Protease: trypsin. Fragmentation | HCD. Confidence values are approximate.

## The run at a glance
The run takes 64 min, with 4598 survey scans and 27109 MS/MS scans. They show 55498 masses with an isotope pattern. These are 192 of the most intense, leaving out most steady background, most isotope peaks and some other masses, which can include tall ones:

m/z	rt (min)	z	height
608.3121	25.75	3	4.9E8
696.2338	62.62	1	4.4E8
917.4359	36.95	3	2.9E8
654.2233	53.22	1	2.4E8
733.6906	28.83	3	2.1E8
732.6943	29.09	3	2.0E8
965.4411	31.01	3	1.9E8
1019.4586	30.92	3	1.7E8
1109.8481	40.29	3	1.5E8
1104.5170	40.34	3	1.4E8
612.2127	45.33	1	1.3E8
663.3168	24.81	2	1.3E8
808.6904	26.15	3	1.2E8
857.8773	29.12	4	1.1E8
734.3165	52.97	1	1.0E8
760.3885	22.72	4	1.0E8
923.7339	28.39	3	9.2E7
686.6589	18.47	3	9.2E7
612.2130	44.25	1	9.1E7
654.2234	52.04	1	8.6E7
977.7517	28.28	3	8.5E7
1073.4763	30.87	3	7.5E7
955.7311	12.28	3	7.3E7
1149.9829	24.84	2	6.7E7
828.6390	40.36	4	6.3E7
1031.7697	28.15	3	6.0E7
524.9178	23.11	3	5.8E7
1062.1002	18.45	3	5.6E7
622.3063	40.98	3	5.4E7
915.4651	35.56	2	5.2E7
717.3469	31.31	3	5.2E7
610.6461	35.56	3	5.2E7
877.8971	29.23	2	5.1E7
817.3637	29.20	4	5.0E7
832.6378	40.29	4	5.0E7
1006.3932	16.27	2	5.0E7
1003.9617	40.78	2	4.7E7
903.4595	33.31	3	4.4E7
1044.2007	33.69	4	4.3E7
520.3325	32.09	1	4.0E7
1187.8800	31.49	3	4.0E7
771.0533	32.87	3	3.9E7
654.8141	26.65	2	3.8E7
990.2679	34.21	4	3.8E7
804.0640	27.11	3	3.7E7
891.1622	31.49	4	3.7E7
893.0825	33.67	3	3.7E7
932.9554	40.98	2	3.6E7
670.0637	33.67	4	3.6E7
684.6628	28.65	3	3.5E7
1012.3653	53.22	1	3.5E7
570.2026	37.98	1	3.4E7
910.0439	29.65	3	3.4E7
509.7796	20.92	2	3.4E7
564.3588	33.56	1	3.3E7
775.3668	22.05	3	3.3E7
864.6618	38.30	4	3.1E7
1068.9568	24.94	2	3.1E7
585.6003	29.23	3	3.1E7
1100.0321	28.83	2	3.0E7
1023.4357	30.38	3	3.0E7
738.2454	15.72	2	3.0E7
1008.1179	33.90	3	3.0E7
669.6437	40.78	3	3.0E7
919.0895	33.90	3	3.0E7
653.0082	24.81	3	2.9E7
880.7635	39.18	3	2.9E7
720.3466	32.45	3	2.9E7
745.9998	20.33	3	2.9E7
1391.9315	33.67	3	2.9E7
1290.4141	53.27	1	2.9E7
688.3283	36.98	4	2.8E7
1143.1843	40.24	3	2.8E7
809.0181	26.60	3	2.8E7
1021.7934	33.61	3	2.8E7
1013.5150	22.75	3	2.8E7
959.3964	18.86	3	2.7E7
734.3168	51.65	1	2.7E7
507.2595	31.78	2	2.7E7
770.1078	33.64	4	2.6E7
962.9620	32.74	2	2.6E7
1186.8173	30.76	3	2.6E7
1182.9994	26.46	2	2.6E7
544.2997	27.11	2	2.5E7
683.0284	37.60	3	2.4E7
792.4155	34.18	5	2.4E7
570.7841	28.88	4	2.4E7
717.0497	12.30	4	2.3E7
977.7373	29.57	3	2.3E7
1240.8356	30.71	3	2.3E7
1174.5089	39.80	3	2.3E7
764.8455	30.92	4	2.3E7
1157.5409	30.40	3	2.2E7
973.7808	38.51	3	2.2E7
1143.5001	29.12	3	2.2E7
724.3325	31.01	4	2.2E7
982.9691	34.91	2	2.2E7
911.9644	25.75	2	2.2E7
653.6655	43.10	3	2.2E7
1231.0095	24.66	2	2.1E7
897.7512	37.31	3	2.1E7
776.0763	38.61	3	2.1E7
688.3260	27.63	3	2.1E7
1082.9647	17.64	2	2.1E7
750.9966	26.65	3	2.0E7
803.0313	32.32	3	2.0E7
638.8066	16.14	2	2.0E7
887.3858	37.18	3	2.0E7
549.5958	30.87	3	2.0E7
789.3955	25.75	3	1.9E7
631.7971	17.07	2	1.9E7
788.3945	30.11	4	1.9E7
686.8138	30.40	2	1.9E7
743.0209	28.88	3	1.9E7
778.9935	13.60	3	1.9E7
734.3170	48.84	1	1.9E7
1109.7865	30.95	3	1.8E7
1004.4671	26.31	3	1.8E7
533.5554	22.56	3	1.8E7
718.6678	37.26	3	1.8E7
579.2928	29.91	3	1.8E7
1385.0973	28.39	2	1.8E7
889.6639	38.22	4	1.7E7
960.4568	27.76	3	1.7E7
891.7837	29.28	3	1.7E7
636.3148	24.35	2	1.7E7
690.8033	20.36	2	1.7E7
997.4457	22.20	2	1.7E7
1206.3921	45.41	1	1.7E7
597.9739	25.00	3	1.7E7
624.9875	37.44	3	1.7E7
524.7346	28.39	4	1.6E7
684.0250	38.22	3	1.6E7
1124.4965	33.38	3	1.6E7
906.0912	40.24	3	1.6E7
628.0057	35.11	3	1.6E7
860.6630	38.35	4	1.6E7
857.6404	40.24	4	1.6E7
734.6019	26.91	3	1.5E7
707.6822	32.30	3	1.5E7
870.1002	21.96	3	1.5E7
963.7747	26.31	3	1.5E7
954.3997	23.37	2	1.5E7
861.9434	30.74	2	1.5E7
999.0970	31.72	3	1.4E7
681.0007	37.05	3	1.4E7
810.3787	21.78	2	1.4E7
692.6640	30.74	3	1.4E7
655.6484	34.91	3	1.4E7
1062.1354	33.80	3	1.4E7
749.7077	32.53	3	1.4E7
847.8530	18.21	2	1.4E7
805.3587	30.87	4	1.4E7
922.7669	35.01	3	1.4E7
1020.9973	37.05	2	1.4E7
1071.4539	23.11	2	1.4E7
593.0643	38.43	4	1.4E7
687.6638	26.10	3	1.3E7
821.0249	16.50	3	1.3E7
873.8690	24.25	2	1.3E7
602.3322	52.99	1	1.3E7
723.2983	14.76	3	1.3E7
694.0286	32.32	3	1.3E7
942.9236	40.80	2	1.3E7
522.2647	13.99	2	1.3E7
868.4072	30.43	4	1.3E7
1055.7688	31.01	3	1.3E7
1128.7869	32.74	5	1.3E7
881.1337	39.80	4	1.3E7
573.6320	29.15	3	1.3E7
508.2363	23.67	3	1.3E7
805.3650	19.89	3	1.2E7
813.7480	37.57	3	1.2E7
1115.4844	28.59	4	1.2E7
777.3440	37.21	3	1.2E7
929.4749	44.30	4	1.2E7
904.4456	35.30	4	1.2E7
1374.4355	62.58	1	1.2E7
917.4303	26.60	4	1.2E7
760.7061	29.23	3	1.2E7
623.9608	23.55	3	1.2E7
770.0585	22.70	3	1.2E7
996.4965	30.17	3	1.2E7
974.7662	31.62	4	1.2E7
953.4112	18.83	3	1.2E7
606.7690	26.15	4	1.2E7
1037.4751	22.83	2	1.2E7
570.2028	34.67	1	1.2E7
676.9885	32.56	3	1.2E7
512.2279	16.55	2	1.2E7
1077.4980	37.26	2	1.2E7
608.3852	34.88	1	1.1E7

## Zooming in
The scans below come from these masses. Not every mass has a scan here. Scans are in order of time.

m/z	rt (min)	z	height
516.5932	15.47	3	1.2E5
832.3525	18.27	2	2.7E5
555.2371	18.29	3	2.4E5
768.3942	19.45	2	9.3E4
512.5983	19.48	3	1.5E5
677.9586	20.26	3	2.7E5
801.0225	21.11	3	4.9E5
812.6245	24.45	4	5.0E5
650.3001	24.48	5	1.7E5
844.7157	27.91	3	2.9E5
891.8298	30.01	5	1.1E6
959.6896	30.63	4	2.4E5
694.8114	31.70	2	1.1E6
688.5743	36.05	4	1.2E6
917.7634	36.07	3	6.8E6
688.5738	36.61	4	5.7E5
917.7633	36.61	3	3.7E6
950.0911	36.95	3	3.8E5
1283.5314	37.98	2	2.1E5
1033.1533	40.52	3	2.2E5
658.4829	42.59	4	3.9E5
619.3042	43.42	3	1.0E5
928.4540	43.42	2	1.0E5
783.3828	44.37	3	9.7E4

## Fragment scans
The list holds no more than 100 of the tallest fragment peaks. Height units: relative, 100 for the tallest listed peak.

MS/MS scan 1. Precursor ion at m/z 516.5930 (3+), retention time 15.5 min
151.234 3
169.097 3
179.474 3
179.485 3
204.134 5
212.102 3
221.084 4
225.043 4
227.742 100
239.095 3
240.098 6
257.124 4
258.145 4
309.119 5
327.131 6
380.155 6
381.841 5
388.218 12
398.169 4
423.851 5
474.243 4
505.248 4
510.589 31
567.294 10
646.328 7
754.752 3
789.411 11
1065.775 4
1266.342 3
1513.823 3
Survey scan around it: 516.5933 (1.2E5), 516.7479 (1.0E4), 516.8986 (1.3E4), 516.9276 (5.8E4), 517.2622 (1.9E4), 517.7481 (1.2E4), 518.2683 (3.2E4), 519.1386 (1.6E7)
Marked peaks: 204.13 [y2] | 240.10 [b2-NH3] | 257.12 [b2] | 258.15 [int SAV] | 327.13 [b3-NH3] | 388.22 [y4] | 398.17 [b4-NH3] | 474.24 [y10++] | 510.59 [prec-H2O+++] | 567.29 [y12++] | 646.33 [y14++] | 789.41 [y8]
Candidate: QQSAVSSAGSEKPSGK
P(correct): 90%

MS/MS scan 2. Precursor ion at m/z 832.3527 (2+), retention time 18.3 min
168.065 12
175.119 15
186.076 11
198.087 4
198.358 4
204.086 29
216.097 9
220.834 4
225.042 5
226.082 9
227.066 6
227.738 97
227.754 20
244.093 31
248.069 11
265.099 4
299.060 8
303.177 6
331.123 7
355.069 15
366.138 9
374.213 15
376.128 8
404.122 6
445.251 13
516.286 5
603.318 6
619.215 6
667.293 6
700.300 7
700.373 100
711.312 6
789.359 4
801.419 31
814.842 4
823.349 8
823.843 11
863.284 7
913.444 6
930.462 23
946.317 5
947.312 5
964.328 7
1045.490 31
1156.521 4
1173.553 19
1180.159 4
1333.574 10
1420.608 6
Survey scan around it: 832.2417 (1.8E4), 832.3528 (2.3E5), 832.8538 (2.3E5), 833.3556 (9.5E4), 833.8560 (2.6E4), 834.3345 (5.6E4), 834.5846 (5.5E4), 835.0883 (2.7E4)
Marked peaks: 175.12 [y1] | 216.10 [a2] | 226.08 [b2-H2O] | 227.07 [b2-NH3] | 244.09 [b2] | 248.07 [int SC(cam)] | 303.18 [y2] | 331.12 [b3] | 374.21 [y3] | 376.13 [int SC(cam)Q] | 404.12 [int C(cam)QD] | 445.25 [y4] | 516.29 [y5] | 603.32 [y6] | 619.22 [b5] | 667.29 [y12++] | 700.37 [y7] | 801.42 [y8] | 823.35 [prec-H2O++] | 823.84 [prec-NH3++] | 863.28 [b7] | 913.44 [y9-NH3] | 930.46 [y9] | 946.32 [b8-H2O] | 947.31 [b8-NH3] | 964.33 [b8] | 1045.49 [y10] | 1156.52 [y11-NH3] | 1173.55 [y11] | 1333.57 [y12] | 1420.61 [y13]
Candidate: NESC(cam)QDETPSAAAQR
P(correct): 99%

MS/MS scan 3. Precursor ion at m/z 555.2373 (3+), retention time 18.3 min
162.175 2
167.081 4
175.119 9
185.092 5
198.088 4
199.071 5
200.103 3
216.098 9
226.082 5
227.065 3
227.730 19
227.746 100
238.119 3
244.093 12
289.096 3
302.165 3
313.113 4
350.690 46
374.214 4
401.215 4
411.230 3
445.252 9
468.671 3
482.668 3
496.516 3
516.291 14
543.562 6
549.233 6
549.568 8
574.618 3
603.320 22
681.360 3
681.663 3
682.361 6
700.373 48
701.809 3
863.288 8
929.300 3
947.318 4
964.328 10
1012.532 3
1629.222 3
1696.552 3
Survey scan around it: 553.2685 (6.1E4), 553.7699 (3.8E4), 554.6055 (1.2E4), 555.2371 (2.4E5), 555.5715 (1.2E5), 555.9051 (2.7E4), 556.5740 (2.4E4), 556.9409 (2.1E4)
The same neutral mass as scan 2, at another charge and at about the same time. Shared peaks include scan 2's b7, b8, y1, y3, y4, y5, y6 and y7.
Marked peaks: 167.08 [int PS-H2O] | 175.12 [y1] | 185.09 [int PS] | 200.10 [int AQ] | 216.10 [a2] | 226.08 [b2-H2O] | 227.07 [b2-NH3] | 244.09 [b2] | 289.10 [int C(cam)Q] | 302.17 [y6++] | 313.11 [b3-H2O] | 350.69 [y7++] | 374.21 [y3] | 401.22 [y8++] | 445.25 [y4] | 516.29 [y5] | 549.23 [prec-H2O+++] | 549.57 [prec-NH3+++] | 603.32 [y6] | 682.36 [y7-H2O] | 700.37 [y7] | 701.81 [y13-H2O++] | 863.29 [b7] | 964.33 [b8]
Candidate: NESC(cam)QDETPSAAAQR
P(correct): 99%

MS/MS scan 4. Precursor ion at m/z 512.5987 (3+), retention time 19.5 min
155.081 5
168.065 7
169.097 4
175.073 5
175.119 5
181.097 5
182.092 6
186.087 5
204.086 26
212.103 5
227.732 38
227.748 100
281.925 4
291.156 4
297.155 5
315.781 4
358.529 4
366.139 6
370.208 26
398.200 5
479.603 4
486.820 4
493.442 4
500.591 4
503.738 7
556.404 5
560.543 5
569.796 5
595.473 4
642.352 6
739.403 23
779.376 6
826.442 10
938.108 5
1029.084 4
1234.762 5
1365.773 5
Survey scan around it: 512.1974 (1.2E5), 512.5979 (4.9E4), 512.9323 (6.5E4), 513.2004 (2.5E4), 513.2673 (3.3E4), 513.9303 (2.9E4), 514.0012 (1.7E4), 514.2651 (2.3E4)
Marked peaks: 182.09 [b2-H2O] | 297.16 [b3] | 370.21 [y8++] | 398.20 [b4] | 569.80 [y12++] | 642.35 [y7] | 739.40 [y8] | 779.38 [b8-H2O] | 826.44 [y9]
Candidate: QAPTPSQSPAAQGPAK
P(correct): 90%

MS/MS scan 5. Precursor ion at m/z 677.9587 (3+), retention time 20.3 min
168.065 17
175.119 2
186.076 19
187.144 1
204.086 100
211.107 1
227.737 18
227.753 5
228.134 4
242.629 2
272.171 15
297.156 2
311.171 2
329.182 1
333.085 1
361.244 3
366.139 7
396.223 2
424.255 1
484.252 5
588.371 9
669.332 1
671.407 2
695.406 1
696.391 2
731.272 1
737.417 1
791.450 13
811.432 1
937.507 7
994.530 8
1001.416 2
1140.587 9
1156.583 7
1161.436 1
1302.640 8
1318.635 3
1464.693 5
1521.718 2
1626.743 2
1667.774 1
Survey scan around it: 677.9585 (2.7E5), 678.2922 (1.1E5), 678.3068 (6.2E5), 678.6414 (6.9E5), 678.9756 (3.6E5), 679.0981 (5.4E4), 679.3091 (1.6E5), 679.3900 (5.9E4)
Marked peaks: 175.12 [y1] | 211.11 [b2-NH3] | 228.13 [b2] | 242.63 [y4++] | 272.17 [y2] | 297.16 [b3-H2O] | 396.22 [b4-H2O] | 484.25 [y4] | 669.33 [y6] | 1001.42 [y9] | 1161.44 [y10]
Candidate: VQSVAGNSQC(cam)GDC(cam)GQPDPR
P(correct): 90%

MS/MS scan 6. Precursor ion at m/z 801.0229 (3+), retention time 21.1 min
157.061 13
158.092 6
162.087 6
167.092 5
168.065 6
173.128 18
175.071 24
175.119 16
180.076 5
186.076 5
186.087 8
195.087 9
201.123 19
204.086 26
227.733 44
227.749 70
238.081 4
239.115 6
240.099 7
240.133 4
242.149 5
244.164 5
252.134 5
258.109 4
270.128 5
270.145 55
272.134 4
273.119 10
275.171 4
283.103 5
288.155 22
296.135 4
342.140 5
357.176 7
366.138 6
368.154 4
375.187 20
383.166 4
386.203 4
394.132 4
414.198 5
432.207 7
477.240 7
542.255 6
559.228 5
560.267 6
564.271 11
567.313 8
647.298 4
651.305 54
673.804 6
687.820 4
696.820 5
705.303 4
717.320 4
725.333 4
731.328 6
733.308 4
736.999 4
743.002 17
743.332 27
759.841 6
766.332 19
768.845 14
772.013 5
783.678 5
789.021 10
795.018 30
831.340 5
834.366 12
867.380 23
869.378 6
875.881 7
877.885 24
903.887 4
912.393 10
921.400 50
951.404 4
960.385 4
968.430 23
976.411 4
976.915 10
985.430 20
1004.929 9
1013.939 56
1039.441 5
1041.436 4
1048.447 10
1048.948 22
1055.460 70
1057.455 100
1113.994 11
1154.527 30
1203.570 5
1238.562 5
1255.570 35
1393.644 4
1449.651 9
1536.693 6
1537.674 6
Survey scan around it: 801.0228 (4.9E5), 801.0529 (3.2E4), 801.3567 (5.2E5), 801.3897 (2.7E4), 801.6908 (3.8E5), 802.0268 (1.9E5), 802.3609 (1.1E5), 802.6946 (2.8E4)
Marked peaks: 157.06 [b2-H2O] | 158.09 [y1-NH3] | 167.09 [int GH-CO] | 173.13 [int SL-CO] | 175.07 [b2] | 175.12 [y1] | 186.09 [int GQ] | 195.09 [int GH] | 201.12 [int SL] | 239.12 [int HT] | 270.15 [b3-H2O] | 272.13 [y2-NH3] | 273.12 [int SGQ] | 288.16 [b3] | 296.14 [int GHT] | 357.18 [b4-H2O] | 375.19 [b4] | 383.17 [int SGHT] | 386.20 [int LSGQ] | 414.20 [b5-H2O] | 432.21 [b5] | 477.24 [y4] | 542.26 [b6-H2O] | 560.27 [b6] | 564.27 [y5] | 647.30 [b7] | 651.31 [y6] | 673.80 [b14++] | 687.82 [y13-H2O++] | 696.82 [y13++] | 705.30 [y21+++] | 717.32 [b15++] | 725.33 [y14++] | 743.00 [y22+++] | 743.33 [y22+++ isotope] | 759.84 [y15-H2O++] | 766.33 [y7] | 768.85 [y15++] | 772.01 [y23+++] | 795.02 [prec-H2O+++] | 834.37 [y16++] | 867.38 [y8] | 875.88 [b18++] | 877.89 [y17++] | 912.39 [y18-H2O++] | 921.40 [y18++] | 951.40 [y9-NH3] | 968.43 [y9] | 976.92 [y19-NH3++] | 985.43 [y19++] | 1004.93 [b21-NH3++] | 1013.94 [y20++] | 1048.45 [b22-NH3++] | 1048.95 [y21-NH3++] | 1055.46 [y10] | 1057.46 [y21++] | 1154.53 [y11] | 1255.57 [y12] | 1449.65 [y14] | 1536.69 [y15]
Candidate: SSLSGQSSMSGHTVSTTDSSTSNR
P(correct): 99%

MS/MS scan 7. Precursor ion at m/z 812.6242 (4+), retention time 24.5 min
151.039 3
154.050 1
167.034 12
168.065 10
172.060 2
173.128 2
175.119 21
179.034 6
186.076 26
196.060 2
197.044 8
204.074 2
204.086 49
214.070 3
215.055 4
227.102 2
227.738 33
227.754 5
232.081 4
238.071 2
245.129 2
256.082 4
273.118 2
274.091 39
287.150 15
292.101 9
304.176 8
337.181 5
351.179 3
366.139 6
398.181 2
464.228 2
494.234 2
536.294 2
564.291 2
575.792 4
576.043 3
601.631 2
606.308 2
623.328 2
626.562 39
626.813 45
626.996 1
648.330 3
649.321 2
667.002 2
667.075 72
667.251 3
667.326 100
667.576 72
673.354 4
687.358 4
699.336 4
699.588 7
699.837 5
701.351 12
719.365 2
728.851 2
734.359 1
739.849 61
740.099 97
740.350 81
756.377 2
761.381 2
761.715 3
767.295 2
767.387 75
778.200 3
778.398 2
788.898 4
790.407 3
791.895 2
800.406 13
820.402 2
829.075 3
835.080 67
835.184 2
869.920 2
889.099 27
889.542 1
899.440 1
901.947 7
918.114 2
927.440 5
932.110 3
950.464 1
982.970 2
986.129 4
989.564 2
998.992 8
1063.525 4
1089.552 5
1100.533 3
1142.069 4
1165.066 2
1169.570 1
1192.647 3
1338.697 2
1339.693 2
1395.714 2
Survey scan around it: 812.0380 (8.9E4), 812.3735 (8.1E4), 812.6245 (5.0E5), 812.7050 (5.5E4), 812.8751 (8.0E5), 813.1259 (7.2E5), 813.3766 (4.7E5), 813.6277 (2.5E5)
Marked peaks: 168.07 [HexNAc-2H2O] | 175.12 [y1] | 186.08 [HexNAc-H2O] | 204.09 [HexNAc] | 273.12 [y2-NH3] | 274.09 [NeuAc-H2O] | 287.15 [b2-NH3] | 292.10 [NeuAc] | 304.18 [b2] | 351.18 [b5++] | 366.14 [HexHexNAc] | 398.18 [int PYH] | 464.23 [b7++] | 536.29 [a4] | 564.29 [b4] | 575.79 [Y0++++] | 576.04 [Y0++++ isotope] | 606.31 [b9++] | 623.33 [y12++] | 626.56 [Y1++++] | 626.81 [Y1++++ isotope] | 648.33 [y6] | 673.35 [a5] | 687.36 [y13++] | 701.35 [b5] | 719.37 [y7] | 767.39 [Y0+++] | 790.41 [y8] | 791.90 [y15-NH3++] | 800.41 [y15++] | 835.08 [Y1+++] | 927.44 [b7] | 950.46 [y17++] | 998.99 [y18++] | 1063.53 [b19++] | 1089.55 [y11]
Candidate: FRPYHPEQRPTTAAGTSLDR and O-linked sugar of composition HexNAc1Hex1NeuAc2 (+947.323 Da), position not fixed by the fragments
P(correct): 90%

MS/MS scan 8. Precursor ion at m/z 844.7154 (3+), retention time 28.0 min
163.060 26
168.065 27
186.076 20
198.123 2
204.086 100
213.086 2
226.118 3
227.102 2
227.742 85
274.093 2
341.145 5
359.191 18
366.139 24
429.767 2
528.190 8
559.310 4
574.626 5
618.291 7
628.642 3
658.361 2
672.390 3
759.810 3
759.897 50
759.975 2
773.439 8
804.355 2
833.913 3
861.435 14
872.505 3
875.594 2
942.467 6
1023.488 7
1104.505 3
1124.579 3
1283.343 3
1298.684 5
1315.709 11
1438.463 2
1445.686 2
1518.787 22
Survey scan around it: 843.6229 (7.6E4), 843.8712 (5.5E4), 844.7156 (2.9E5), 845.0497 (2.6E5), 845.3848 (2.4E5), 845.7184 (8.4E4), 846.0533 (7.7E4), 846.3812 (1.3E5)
Marked peaks: 168.07 [HexNAc-2H2O] | 186.08 [HexNAc-H2O] | 204.09 [HexNAc] | 213.09 [int PD] | 359.19 [y3] | 366.14 [HexHexNAc] | 528.19 [Hex2HexNAc] | 559.31 [y5] | 574.63 [Y2+++] | 628.64 [Y3+++] | 658.36 [Y0++] | 672.39 [y6] | 759.90 [Y1++] | 773.44 [y7] | 861.44 [Y2++] | 872.51 [y8] | 942.47 [Y3++] | 1023.49 [Y4++] | 1104.51 [Y5++] | 1315.71 [Y0] | 1518.79 [Y1]
Candidate: VN(HexNAc2Hex5)ETVTITVPDK
P(correct): 90%

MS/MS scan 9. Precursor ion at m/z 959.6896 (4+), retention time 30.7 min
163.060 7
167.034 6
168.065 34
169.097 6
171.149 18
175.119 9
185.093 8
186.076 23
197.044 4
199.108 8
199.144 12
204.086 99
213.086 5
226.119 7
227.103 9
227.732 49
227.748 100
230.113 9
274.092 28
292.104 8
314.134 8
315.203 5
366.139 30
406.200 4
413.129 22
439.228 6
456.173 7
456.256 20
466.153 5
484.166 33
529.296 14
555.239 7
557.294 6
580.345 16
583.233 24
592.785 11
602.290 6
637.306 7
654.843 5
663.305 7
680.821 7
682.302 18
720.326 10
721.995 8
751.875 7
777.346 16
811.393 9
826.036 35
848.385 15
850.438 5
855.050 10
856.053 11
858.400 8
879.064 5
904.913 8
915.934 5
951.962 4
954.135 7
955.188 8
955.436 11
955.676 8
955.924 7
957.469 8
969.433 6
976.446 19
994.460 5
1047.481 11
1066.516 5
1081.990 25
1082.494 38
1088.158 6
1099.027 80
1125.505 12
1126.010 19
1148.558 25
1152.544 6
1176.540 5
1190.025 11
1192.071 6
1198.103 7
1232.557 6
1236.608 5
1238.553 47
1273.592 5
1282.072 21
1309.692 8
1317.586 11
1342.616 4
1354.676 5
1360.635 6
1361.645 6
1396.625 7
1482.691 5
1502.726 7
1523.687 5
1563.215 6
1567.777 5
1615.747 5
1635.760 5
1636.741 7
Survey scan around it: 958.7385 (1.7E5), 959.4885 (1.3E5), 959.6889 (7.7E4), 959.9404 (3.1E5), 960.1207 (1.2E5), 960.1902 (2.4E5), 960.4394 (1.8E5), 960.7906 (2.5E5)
Marked peaks: 171.15 [a2] | 175.12 [y1] | 199.14 [b2] | 230.11 [int SAA] | 314.13 [int SPE] | 406.20 [y7++] | 439.23 [y4-NH3] | 456.26 [y4] | 529.30 [a5] | 557.29 [b5] | 811.39 [y7] | 826.04 [y22+++] | 855.05 [y23+++] | 858.40 [b7] | 904.91 [y16++] | 955.19 [prec-H2O++++] | 955.44 [prec-NH3++++] | 957.47 [b8] | 969.43 [y17++] | 1066.52 [y10] | 1081.99 [y19++] | 1082.49 [y19++ isotope] | 1125.51 [y20++] | 1126.01 [y20++ isotope] | 1190.03 [y21++] | 1238.55 [y22++] | 1273.59 [b12] | 1282.07 [y23++] | 1317.59 [y24++] | 1342.62 [b13-H2O] | 1360.64 [b13] | 1361.65 [b13 isotope] | 1396.63 [y26++]
Candidate: VVETQWDVSSAASPESPQEC(cam)ARPEEPASPEEPPSR
P(correct): 99%

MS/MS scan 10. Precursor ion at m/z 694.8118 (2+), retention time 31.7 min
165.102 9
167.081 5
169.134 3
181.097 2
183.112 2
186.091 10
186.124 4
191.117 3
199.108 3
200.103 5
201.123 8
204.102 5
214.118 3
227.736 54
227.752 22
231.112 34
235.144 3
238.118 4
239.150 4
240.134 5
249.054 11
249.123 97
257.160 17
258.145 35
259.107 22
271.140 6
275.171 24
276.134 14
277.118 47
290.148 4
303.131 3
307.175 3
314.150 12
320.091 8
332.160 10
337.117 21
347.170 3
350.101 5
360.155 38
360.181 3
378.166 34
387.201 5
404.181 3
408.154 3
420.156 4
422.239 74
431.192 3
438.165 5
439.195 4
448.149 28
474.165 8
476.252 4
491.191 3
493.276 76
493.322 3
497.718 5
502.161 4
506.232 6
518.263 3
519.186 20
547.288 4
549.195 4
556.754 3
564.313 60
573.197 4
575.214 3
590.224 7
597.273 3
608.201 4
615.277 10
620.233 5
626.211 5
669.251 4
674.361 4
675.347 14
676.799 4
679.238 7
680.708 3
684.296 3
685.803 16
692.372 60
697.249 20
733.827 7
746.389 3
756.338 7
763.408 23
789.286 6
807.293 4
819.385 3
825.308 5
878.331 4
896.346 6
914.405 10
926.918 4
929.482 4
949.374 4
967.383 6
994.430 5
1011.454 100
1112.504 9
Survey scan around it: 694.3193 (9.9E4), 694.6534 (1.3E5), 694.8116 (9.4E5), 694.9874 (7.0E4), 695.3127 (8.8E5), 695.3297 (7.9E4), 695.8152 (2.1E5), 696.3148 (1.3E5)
Marked peaks: 181.10 [int TP-H2O] | 199.11 [int TP] | 200.10 [int AQ] | 249.05 [int PC(triox)] | 249.12 [a2] | 257.16 [y2-H2O] | 258.15 [y2-NH3] | 259.11 [b2-H2O] | 271.14 [int AQA] | 275.17 [y2] | 276.13 [int FQ] | 277.12 [b2] | 290.15 [int AAF] | 320.09 [int PC(triox)A] | 347.17 [int AFQ] | 350.10 [int TPC(triox)] | 360.16 [b3-H2O] | 378.17 [b3] | 422.24 [y3] | 448.15 [int PC(triox)AQ] | 476.25 [y4-NH3] | 493.28 [y4] | 497.72 [y9-NH3++] | 506.23 [y9++] | 519.19 [int PC(triox)AQA] | 547.29 [y5-NH3] | 556.75 [y10++] | 564.31 [y5] | 590.22 [int PC(triox)AQAA] | 608.20 [b5-H2O] | 626.21 [b5] | 669.25 [a6] | 675.35 [y6-NH3] | 679.24 [b6-H2O] | 685.80 [prec-H2O++] | 692.37 [y6] | 697.25 [b6] | 746.39 [y7-NH3] | 763.41 [y7] | 807.29 [b7-H2O] | 825.31 [b7] | 878.33 [b8-H2O] | 896.35 [b8] | 914.41 [y8] | 949.37 [b9-H2O] | 967.38 [b9] | 994.43 [y9-NH3] | 1011.45 [y9] | 1112.50 [y10]
Candidate: EFTPC(triox)AQAAFQK
P(correct): 90%

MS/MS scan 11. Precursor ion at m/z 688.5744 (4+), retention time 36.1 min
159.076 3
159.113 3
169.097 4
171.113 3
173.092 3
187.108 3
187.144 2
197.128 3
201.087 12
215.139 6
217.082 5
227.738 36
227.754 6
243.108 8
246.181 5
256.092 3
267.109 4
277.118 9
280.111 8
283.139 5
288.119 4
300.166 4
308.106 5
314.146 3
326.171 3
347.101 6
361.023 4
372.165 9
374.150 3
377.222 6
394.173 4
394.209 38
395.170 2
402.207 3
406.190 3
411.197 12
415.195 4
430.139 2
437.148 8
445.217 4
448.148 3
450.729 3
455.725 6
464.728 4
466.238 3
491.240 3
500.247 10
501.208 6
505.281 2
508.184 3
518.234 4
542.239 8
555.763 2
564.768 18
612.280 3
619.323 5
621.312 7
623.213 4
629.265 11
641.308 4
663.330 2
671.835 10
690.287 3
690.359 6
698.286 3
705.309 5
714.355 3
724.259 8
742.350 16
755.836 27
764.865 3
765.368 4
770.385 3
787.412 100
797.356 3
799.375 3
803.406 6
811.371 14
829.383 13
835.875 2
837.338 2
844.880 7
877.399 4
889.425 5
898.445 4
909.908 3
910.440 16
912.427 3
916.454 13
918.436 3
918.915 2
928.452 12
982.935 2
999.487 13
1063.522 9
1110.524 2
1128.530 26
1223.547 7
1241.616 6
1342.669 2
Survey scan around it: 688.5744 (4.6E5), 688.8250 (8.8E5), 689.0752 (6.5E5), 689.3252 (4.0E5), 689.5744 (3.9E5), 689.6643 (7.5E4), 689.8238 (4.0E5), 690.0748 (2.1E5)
Marked peaks: 159.11 [int SV-CO] | 169.10 [int PA] | 171.11 [int VA] | 173.09 [int AE-CO] | 187.11 [int SV] | 187.14 [int IT-CO] | 197.13 [int IT-H2O] | 201.09 [int AE] | 215.14 [int IT] | 217.08 [int TN(deam)] | 243.11 [int NQ] | 246.18 [y2] | 267.11 [int HE] | 277.12 [int FE] | 280.11 [int C(cam)F-CO] | 283.14 [int PAN] | 288.12 [int TN(deam)A] | 308.11 [int C(cam)F] | 314.15 [int ANQ] | 347.10 [int N(deam)AC(cam)] | 372.17 [b3] | 374.15 [int NQM] | 377.22 [y3] | 394.21 [y7++] | 395.17 [int HEQ] | 406.19 [b7-H2O++] | 411.20 [int PANQ] | 415.20 [b7++] | 437.15 [int C(cam)FE] | 448.15 [int TN(deam)AC(cam)] | 455.73 [b8-H2O++] | 464.73 [b8++] | 491.24 [b9-H2O++] | 500.25 [b9++] | 501.21 [b4] | 505.28 [y4] | 508.18 [int AC(cam)FE] | 542.24 [int PANQM] | 555.76 [b10-H2O++] | 564.77 [b10++] | 612.28 [y10++] | 619.32 [y5] | 621.31 [b11++] | 629.27 [b5] | 641.31 [int PANQMV] | 671.84 [b12++] | 690.36 [y6] | 705.31 [y12++] | 714.36 [a6] | 742.35 [b6] | 755.84 [y13++] | 764.87 [b14++] | 765.37 [b14++ isotope] | 770.39 [y7-NH3] | 787.41 [y7] | 811.37 [b7-H2O] | 829.38 [b7] | 835.88 [b15-H2O++] | 844.88 [b15++] | 898.45 [y8-H2O] | 909.91 [b16-NH3++] | 910.44 [b8-H2O] | 916.45 [y8] | 928.45 [b8] | 982.94 [b17++] | 999.49 [b9] | 1063.52 [y9] | 1110.52 [b10-H2O] | 1128.53 [b10] | 1223.55 [y10] | 1241.62 [b11] | 1342.67 [b12]
Candidate: AYHEQLSVAEITN(deam)AC(cam)FEPANQMVK
P(correct): 95%

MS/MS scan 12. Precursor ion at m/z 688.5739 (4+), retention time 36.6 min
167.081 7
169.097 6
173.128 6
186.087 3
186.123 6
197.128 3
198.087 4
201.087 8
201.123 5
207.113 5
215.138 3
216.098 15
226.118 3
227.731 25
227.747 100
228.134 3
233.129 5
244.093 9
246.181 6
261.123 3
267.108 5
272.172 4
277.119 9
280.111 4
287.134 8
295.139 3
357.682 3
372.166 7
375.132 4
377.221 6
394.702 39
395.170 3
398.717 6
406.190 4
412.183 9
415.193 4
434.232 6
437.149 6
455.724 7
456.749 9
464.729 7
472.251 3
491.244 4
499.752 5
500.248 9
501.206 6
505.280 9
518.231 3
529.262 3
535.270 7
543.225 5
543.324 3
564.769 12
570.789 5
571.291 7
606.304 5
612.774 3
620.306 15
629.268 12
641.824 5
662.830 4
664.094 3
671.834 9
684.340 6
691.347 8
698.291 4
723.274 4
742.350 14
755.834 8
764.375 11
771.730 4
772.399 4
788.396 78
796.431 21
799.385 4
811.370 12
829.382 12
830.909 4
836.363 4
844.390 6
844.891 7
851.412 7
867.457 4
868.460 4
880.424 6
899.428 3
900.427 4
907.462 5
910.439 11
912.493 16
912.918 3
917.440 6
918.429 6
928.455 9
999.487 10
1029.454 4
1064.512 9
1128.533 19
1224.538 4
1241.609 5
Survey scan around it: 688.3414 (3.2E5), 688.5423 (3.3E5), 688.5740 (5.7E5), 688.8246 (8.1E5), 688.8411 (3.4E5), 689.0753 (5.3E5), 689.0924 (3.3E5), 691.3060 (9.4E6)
The same precursor as scan 11. A modification may sit on another residue here, which would move the fragments between the two sites. Shared peaks include that scan's b10, b10++, b11, b12++, y2, y3, y4 and y13++.
Marked peaks: 169.10 [int PA] | 173.13 [int LS-CO] | 186.09 [int NA] | 197.13 [int IT-H2O] | 198.09 [int TN-H2O] | 201.09 [int AE] | 201.12 [int LS] | 207.11 [a2] | 215.14 [int IT] | 216.10 [int TN] | 244.09 [int N(deam)Q] | 246.18 [y2] | 267.11 [int HE] | 277.12 [int FE] | 287.13 [int TNA] | 372.17 [b3] | 375.13 [int N(deam)QM] | 377.22 [y3] | 394.70 [y7++] | 395.17 [int HEQ] | 406.19 [b7-H2O++] | 412.18 [int PAN(deam)Q] | 415.19 [b7++] | 437.15 [int C(cam)FE] | 455.72 [b8-H2O++] | 464.73 [b8++] | 491.24 [b9-H2O++] | 500.25 [b9++] | 501.21 [b4] | 505.28 [y4] | 543.23 [int PAN(deam)QM] | 564.77 [b10++] | 612.77 [y10++] | 620.31 [y5] | 629.27 [b5] | 662.83 [b12-H2O++] | 671.83 [b12++] | 691.35 [y6] | 742.35 [b6] | 755.83 [y13++] | 764.38 [b14++] | 788.40 [y7] | 811.37 [b7-H2O] | 829.38 [b7] | 844.39 [b15++] | 844.89 [b15++ isotope] | 899.43 [y8-H2O] | 900.43 [y8-H2O isotope] | 910.44 [b8-H2O] | 917.44 [y8] | 928.46 [b8] | 999.49 [b9] | 1064.51 [y9] | 1128.53 [b10] | 1224.54 [y10] | 1241.61 [b11]
Candidate: AYHEQLSVAEITNAC(cam)FEPAN(deam)QMVK
P(correct): 98%

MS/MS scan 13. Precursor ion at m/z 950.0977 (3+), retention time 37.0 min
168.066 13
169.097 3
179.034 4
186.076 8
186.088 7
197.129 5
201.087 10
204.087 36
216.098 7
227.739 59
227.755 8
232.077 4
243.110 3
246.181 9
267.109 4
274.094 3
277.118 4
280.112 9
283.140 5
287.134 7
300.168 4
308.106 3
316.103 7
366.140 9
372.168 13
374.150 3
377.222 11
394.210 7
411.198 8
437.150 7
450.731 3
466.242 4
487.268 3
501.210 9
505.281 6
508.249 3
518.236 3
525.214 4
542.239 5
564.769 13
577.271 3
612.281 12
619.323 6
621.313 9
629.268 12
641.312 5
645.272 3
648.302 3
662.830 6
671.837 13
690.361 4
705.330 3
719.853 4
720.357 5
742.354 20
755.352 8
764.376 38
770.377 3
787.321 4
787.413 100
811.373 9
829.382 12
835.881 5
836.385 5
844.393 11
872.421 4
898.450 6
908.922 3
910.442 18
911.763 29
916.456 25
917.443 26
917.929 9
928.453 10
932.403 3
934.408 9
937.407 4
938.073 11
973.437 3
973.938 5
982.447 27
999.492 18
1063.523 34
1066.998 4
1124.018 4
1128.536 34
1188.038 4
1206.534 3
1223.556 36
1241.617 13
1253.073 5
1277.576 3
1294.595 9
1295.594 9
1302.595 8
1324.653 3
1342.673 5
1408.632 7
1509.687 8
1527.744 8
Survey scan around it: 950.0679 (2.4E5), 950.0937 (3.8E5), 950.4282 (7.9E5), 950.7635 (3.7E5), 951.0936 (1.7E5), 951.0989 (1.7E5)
Marked peaks: 246.18 [y2] | 372.17 [b3] | 374.15 [int NQM] | 377.22 [y3] | 437.15 [int C(cam)FE] | 487.27 [y4-H2O] | 501.21 [b4] | 505.28 [y4] | 508.25 [int HEQL] | 564.77 [b10++] | 619.32 [y5] | 621.31 [b11++] | 629.27 [b5] | 662.83 [b12-H3PO4++] | 690.36 [y6] | 719.85 [b13-H3PO4++] | 720.36 [b13-H3PO4++ isotope] | 742.35 [b6] | 811.37 [b7-H2O] | 829.38 [b7] | 908.92 [b16-H3PO4++] | 910.44 [b8-H2O] | 928.45 [b8] | 973.44 [b17-H3PO4++] | 973.94 [b17-H3PO4++ isotope] | 999.49 [b9] | 1128.54 [b10] | 1241.62 [b11] | 1324.65 [b12-H3PO4]
Candidate: AYHEQLSVAEIT(ph)NAC(cam)FEP(ox)ANQMVK with an M+2 precursor
P(correct): 90%

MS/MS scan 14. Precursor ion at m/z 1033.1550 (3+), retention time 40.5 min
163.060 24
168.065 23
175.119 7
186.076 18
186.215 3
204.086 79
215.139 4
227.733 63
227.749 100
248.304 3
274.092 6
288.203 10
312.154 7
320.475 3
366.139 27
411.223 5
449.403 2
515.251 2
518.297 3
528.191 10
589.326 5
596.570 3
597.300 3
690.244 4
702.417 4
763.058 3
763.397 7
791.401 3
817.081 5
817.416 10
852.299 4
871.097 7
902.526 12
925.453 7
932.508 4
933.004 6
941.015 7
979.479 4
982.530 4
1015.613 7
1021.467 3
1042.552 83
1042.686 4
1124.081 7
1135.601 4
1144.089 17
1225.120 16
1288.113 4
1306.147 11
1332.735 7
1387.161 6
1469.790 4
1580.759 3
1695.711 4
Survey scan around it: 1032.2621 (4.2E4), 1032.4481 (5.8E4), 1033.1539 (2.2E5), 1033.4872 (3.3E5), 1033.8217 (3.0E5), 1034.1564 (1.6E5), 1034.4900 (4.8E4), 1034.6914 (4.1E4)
Marked peaks: 168.07 [HexNAc-2H2O] | 175.12 [y1] | 186.08 [HexNAc-H2O] | 204.09 [HexNAc] | 215.14 [a2] | 288.20 [y2] | 312.15 [b3-H2O] | 366.14 [HexHexNAc] | 411.22 [b4-H2O] | 518.30 [y4] | 528.19 [Hex2HexNAc] | 589.33 [y5] | 597.30 [b5-H2O] | 702.42 [y6] | 763.06 [Y2+++] | 763.40 [Y2+++ isotope] | 817.08 [Y3+++] | 817.42 [Y3+++ isotope] | 871.10 [Y4+++] | 902.53 [y8] | 941.02 [Y0++] | 1015.61 [y9] | 1042.55 [Y1++] | 1144.09 [Y2++] | 1225.12 [Y3++] | 1306.15 [Y4++] | 1387.16 [Y5++]
Candidate: ELSVWHN(HexNAc2Hex5)ISIIATEIR
P(correct): 90%

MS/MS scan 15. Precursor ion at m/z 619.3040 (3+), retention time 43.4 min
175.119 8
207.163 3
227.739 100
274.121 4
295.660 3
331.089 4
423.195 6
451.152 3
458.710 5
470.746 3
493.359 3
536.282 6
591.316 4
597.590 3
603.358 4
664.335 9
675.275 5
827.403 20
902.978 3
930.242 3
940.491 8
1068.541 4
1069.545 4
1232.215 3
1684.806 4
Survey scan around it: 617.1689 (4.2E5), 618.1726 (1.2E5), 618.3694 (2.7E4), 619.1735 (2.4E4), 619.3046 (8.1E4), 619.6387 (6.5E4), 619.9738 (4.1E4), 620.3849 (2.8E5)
Marked peaks: 175.12 [y1] | 274.12 [b2] | 470.75 [y7++] | 536.28 [y4] | 591.32 [y10++] | 664.34 [y5] | 675.28 [b6] | 827.40 [y6] | 940.49 [y7] | 1068.54 [y9] | 1069.55 [y9 isotope]
Candidate: C(cam)ITGDQLGALYQDFVR
P(correct): 99%

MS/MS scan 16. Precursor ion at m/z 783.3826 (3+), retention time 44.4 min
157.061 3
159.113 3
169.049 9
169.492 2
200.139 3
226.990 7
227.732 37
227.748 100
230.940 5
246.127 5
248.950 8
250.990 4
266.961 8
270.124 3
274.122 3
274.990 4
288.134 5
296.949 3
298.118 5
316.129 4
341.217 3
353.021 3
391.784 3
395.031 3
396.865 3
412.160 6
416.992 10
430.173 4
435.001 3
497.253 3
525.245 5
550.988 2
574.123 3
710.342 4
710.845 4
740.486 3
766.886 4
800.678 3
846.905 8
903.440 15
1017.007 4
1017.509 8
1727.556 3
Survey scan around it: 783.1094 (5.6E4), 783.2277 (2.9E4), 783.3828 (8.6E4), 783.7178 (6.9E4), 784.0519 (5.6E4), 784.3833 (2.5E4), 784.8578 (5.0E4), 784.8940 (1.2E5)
Marked peaks: 288.13 [a2] | 298.12 [b2-H2O] | 316.13 [b2] | 412.16 [b3-H2O] | 430.17 [b3] | 525.25 [b4-H2O] | 710.34 [y13++] | 710.85 [y13++ isotope] | 766.89 [y14++] | 846.91 [y15++] | 903.44 [y16++] | 1017.01 [y18++] | 1017.51 [y18++ isotope]
Candidate: EWNILC(cam)ITDVVYNHTAANSK
P(correct): 90%

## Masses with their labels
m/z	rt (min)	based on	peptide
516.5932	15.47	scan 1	QQSAVSSAGSEKPSGK
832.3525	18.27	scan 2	NESC(cam)QDETPSAAAQR
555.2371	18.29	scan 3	NESC(cam)QDETPSAAAQR
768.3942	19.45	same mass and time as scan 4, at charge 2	QAPTPSQSPAAQGPAK
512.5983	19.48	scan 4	QAPTPSQSPAAQGPAK
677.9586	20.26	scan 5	VQSVAGNSQC(cam)GDC(cam)GQPDPR
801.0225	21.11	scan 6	SSLSGQSSMSGHTVSTTDSSTSNR
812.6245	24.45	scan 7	FRPYHPEQRPTTAAGTSLDR and O-linked sugar of composition HexNAc1Hex1NeuAc2 (+947.323 Da), position not fixed by the fragments
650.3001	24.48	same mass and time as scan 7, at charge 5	FRPYHPEQRPTTAAGTSLDR + O-linked sugar of composition HexNAc1Hex1NeuAc2 (+947.323 Da) (site open)
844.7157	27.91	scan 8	VN(HexNAc2Hex5)ETVTITVPDK
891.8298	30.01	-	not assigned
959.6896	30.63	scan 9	VVETQWDVSSAASPESPQEC(cam)ARPEEPASPEEPPSR
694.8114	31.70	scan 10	EFTPC(triox)AQAAFQK
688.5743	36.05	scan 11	AYHEQLSVAEITN(deam)AC(cam)FEPANQMVK
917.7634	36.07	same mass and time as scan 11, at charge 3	AYHEQLSVAEITN(deam)AC(cam)FEPANQMVK
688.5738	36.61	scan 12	AYHEQLSVAEITNAC(cam)FEPAN(deam)QMVK
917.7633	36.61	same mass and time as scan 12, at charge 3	AYHEQLSVAEITNAC(cam)FEPAN(deam)QMVK
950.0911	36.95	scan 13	AYHEQLSVAEIT(ph)NAC(cam)FEP(ox)ANQMVK with an M+2 precursor
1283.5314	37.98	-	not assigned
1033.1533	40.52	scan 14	ELSVWHN(HexNAc2Hex5)ISIIATEIR
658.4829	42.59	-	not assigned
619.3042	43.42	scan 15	C(cam)ITGDQLGALYQDFVR
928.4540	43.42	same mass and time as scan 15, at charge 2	C(cam)ITGDQLGALYQDFVR
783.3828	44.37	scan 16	EWNILC(cam)ITDVVYNHTAANSK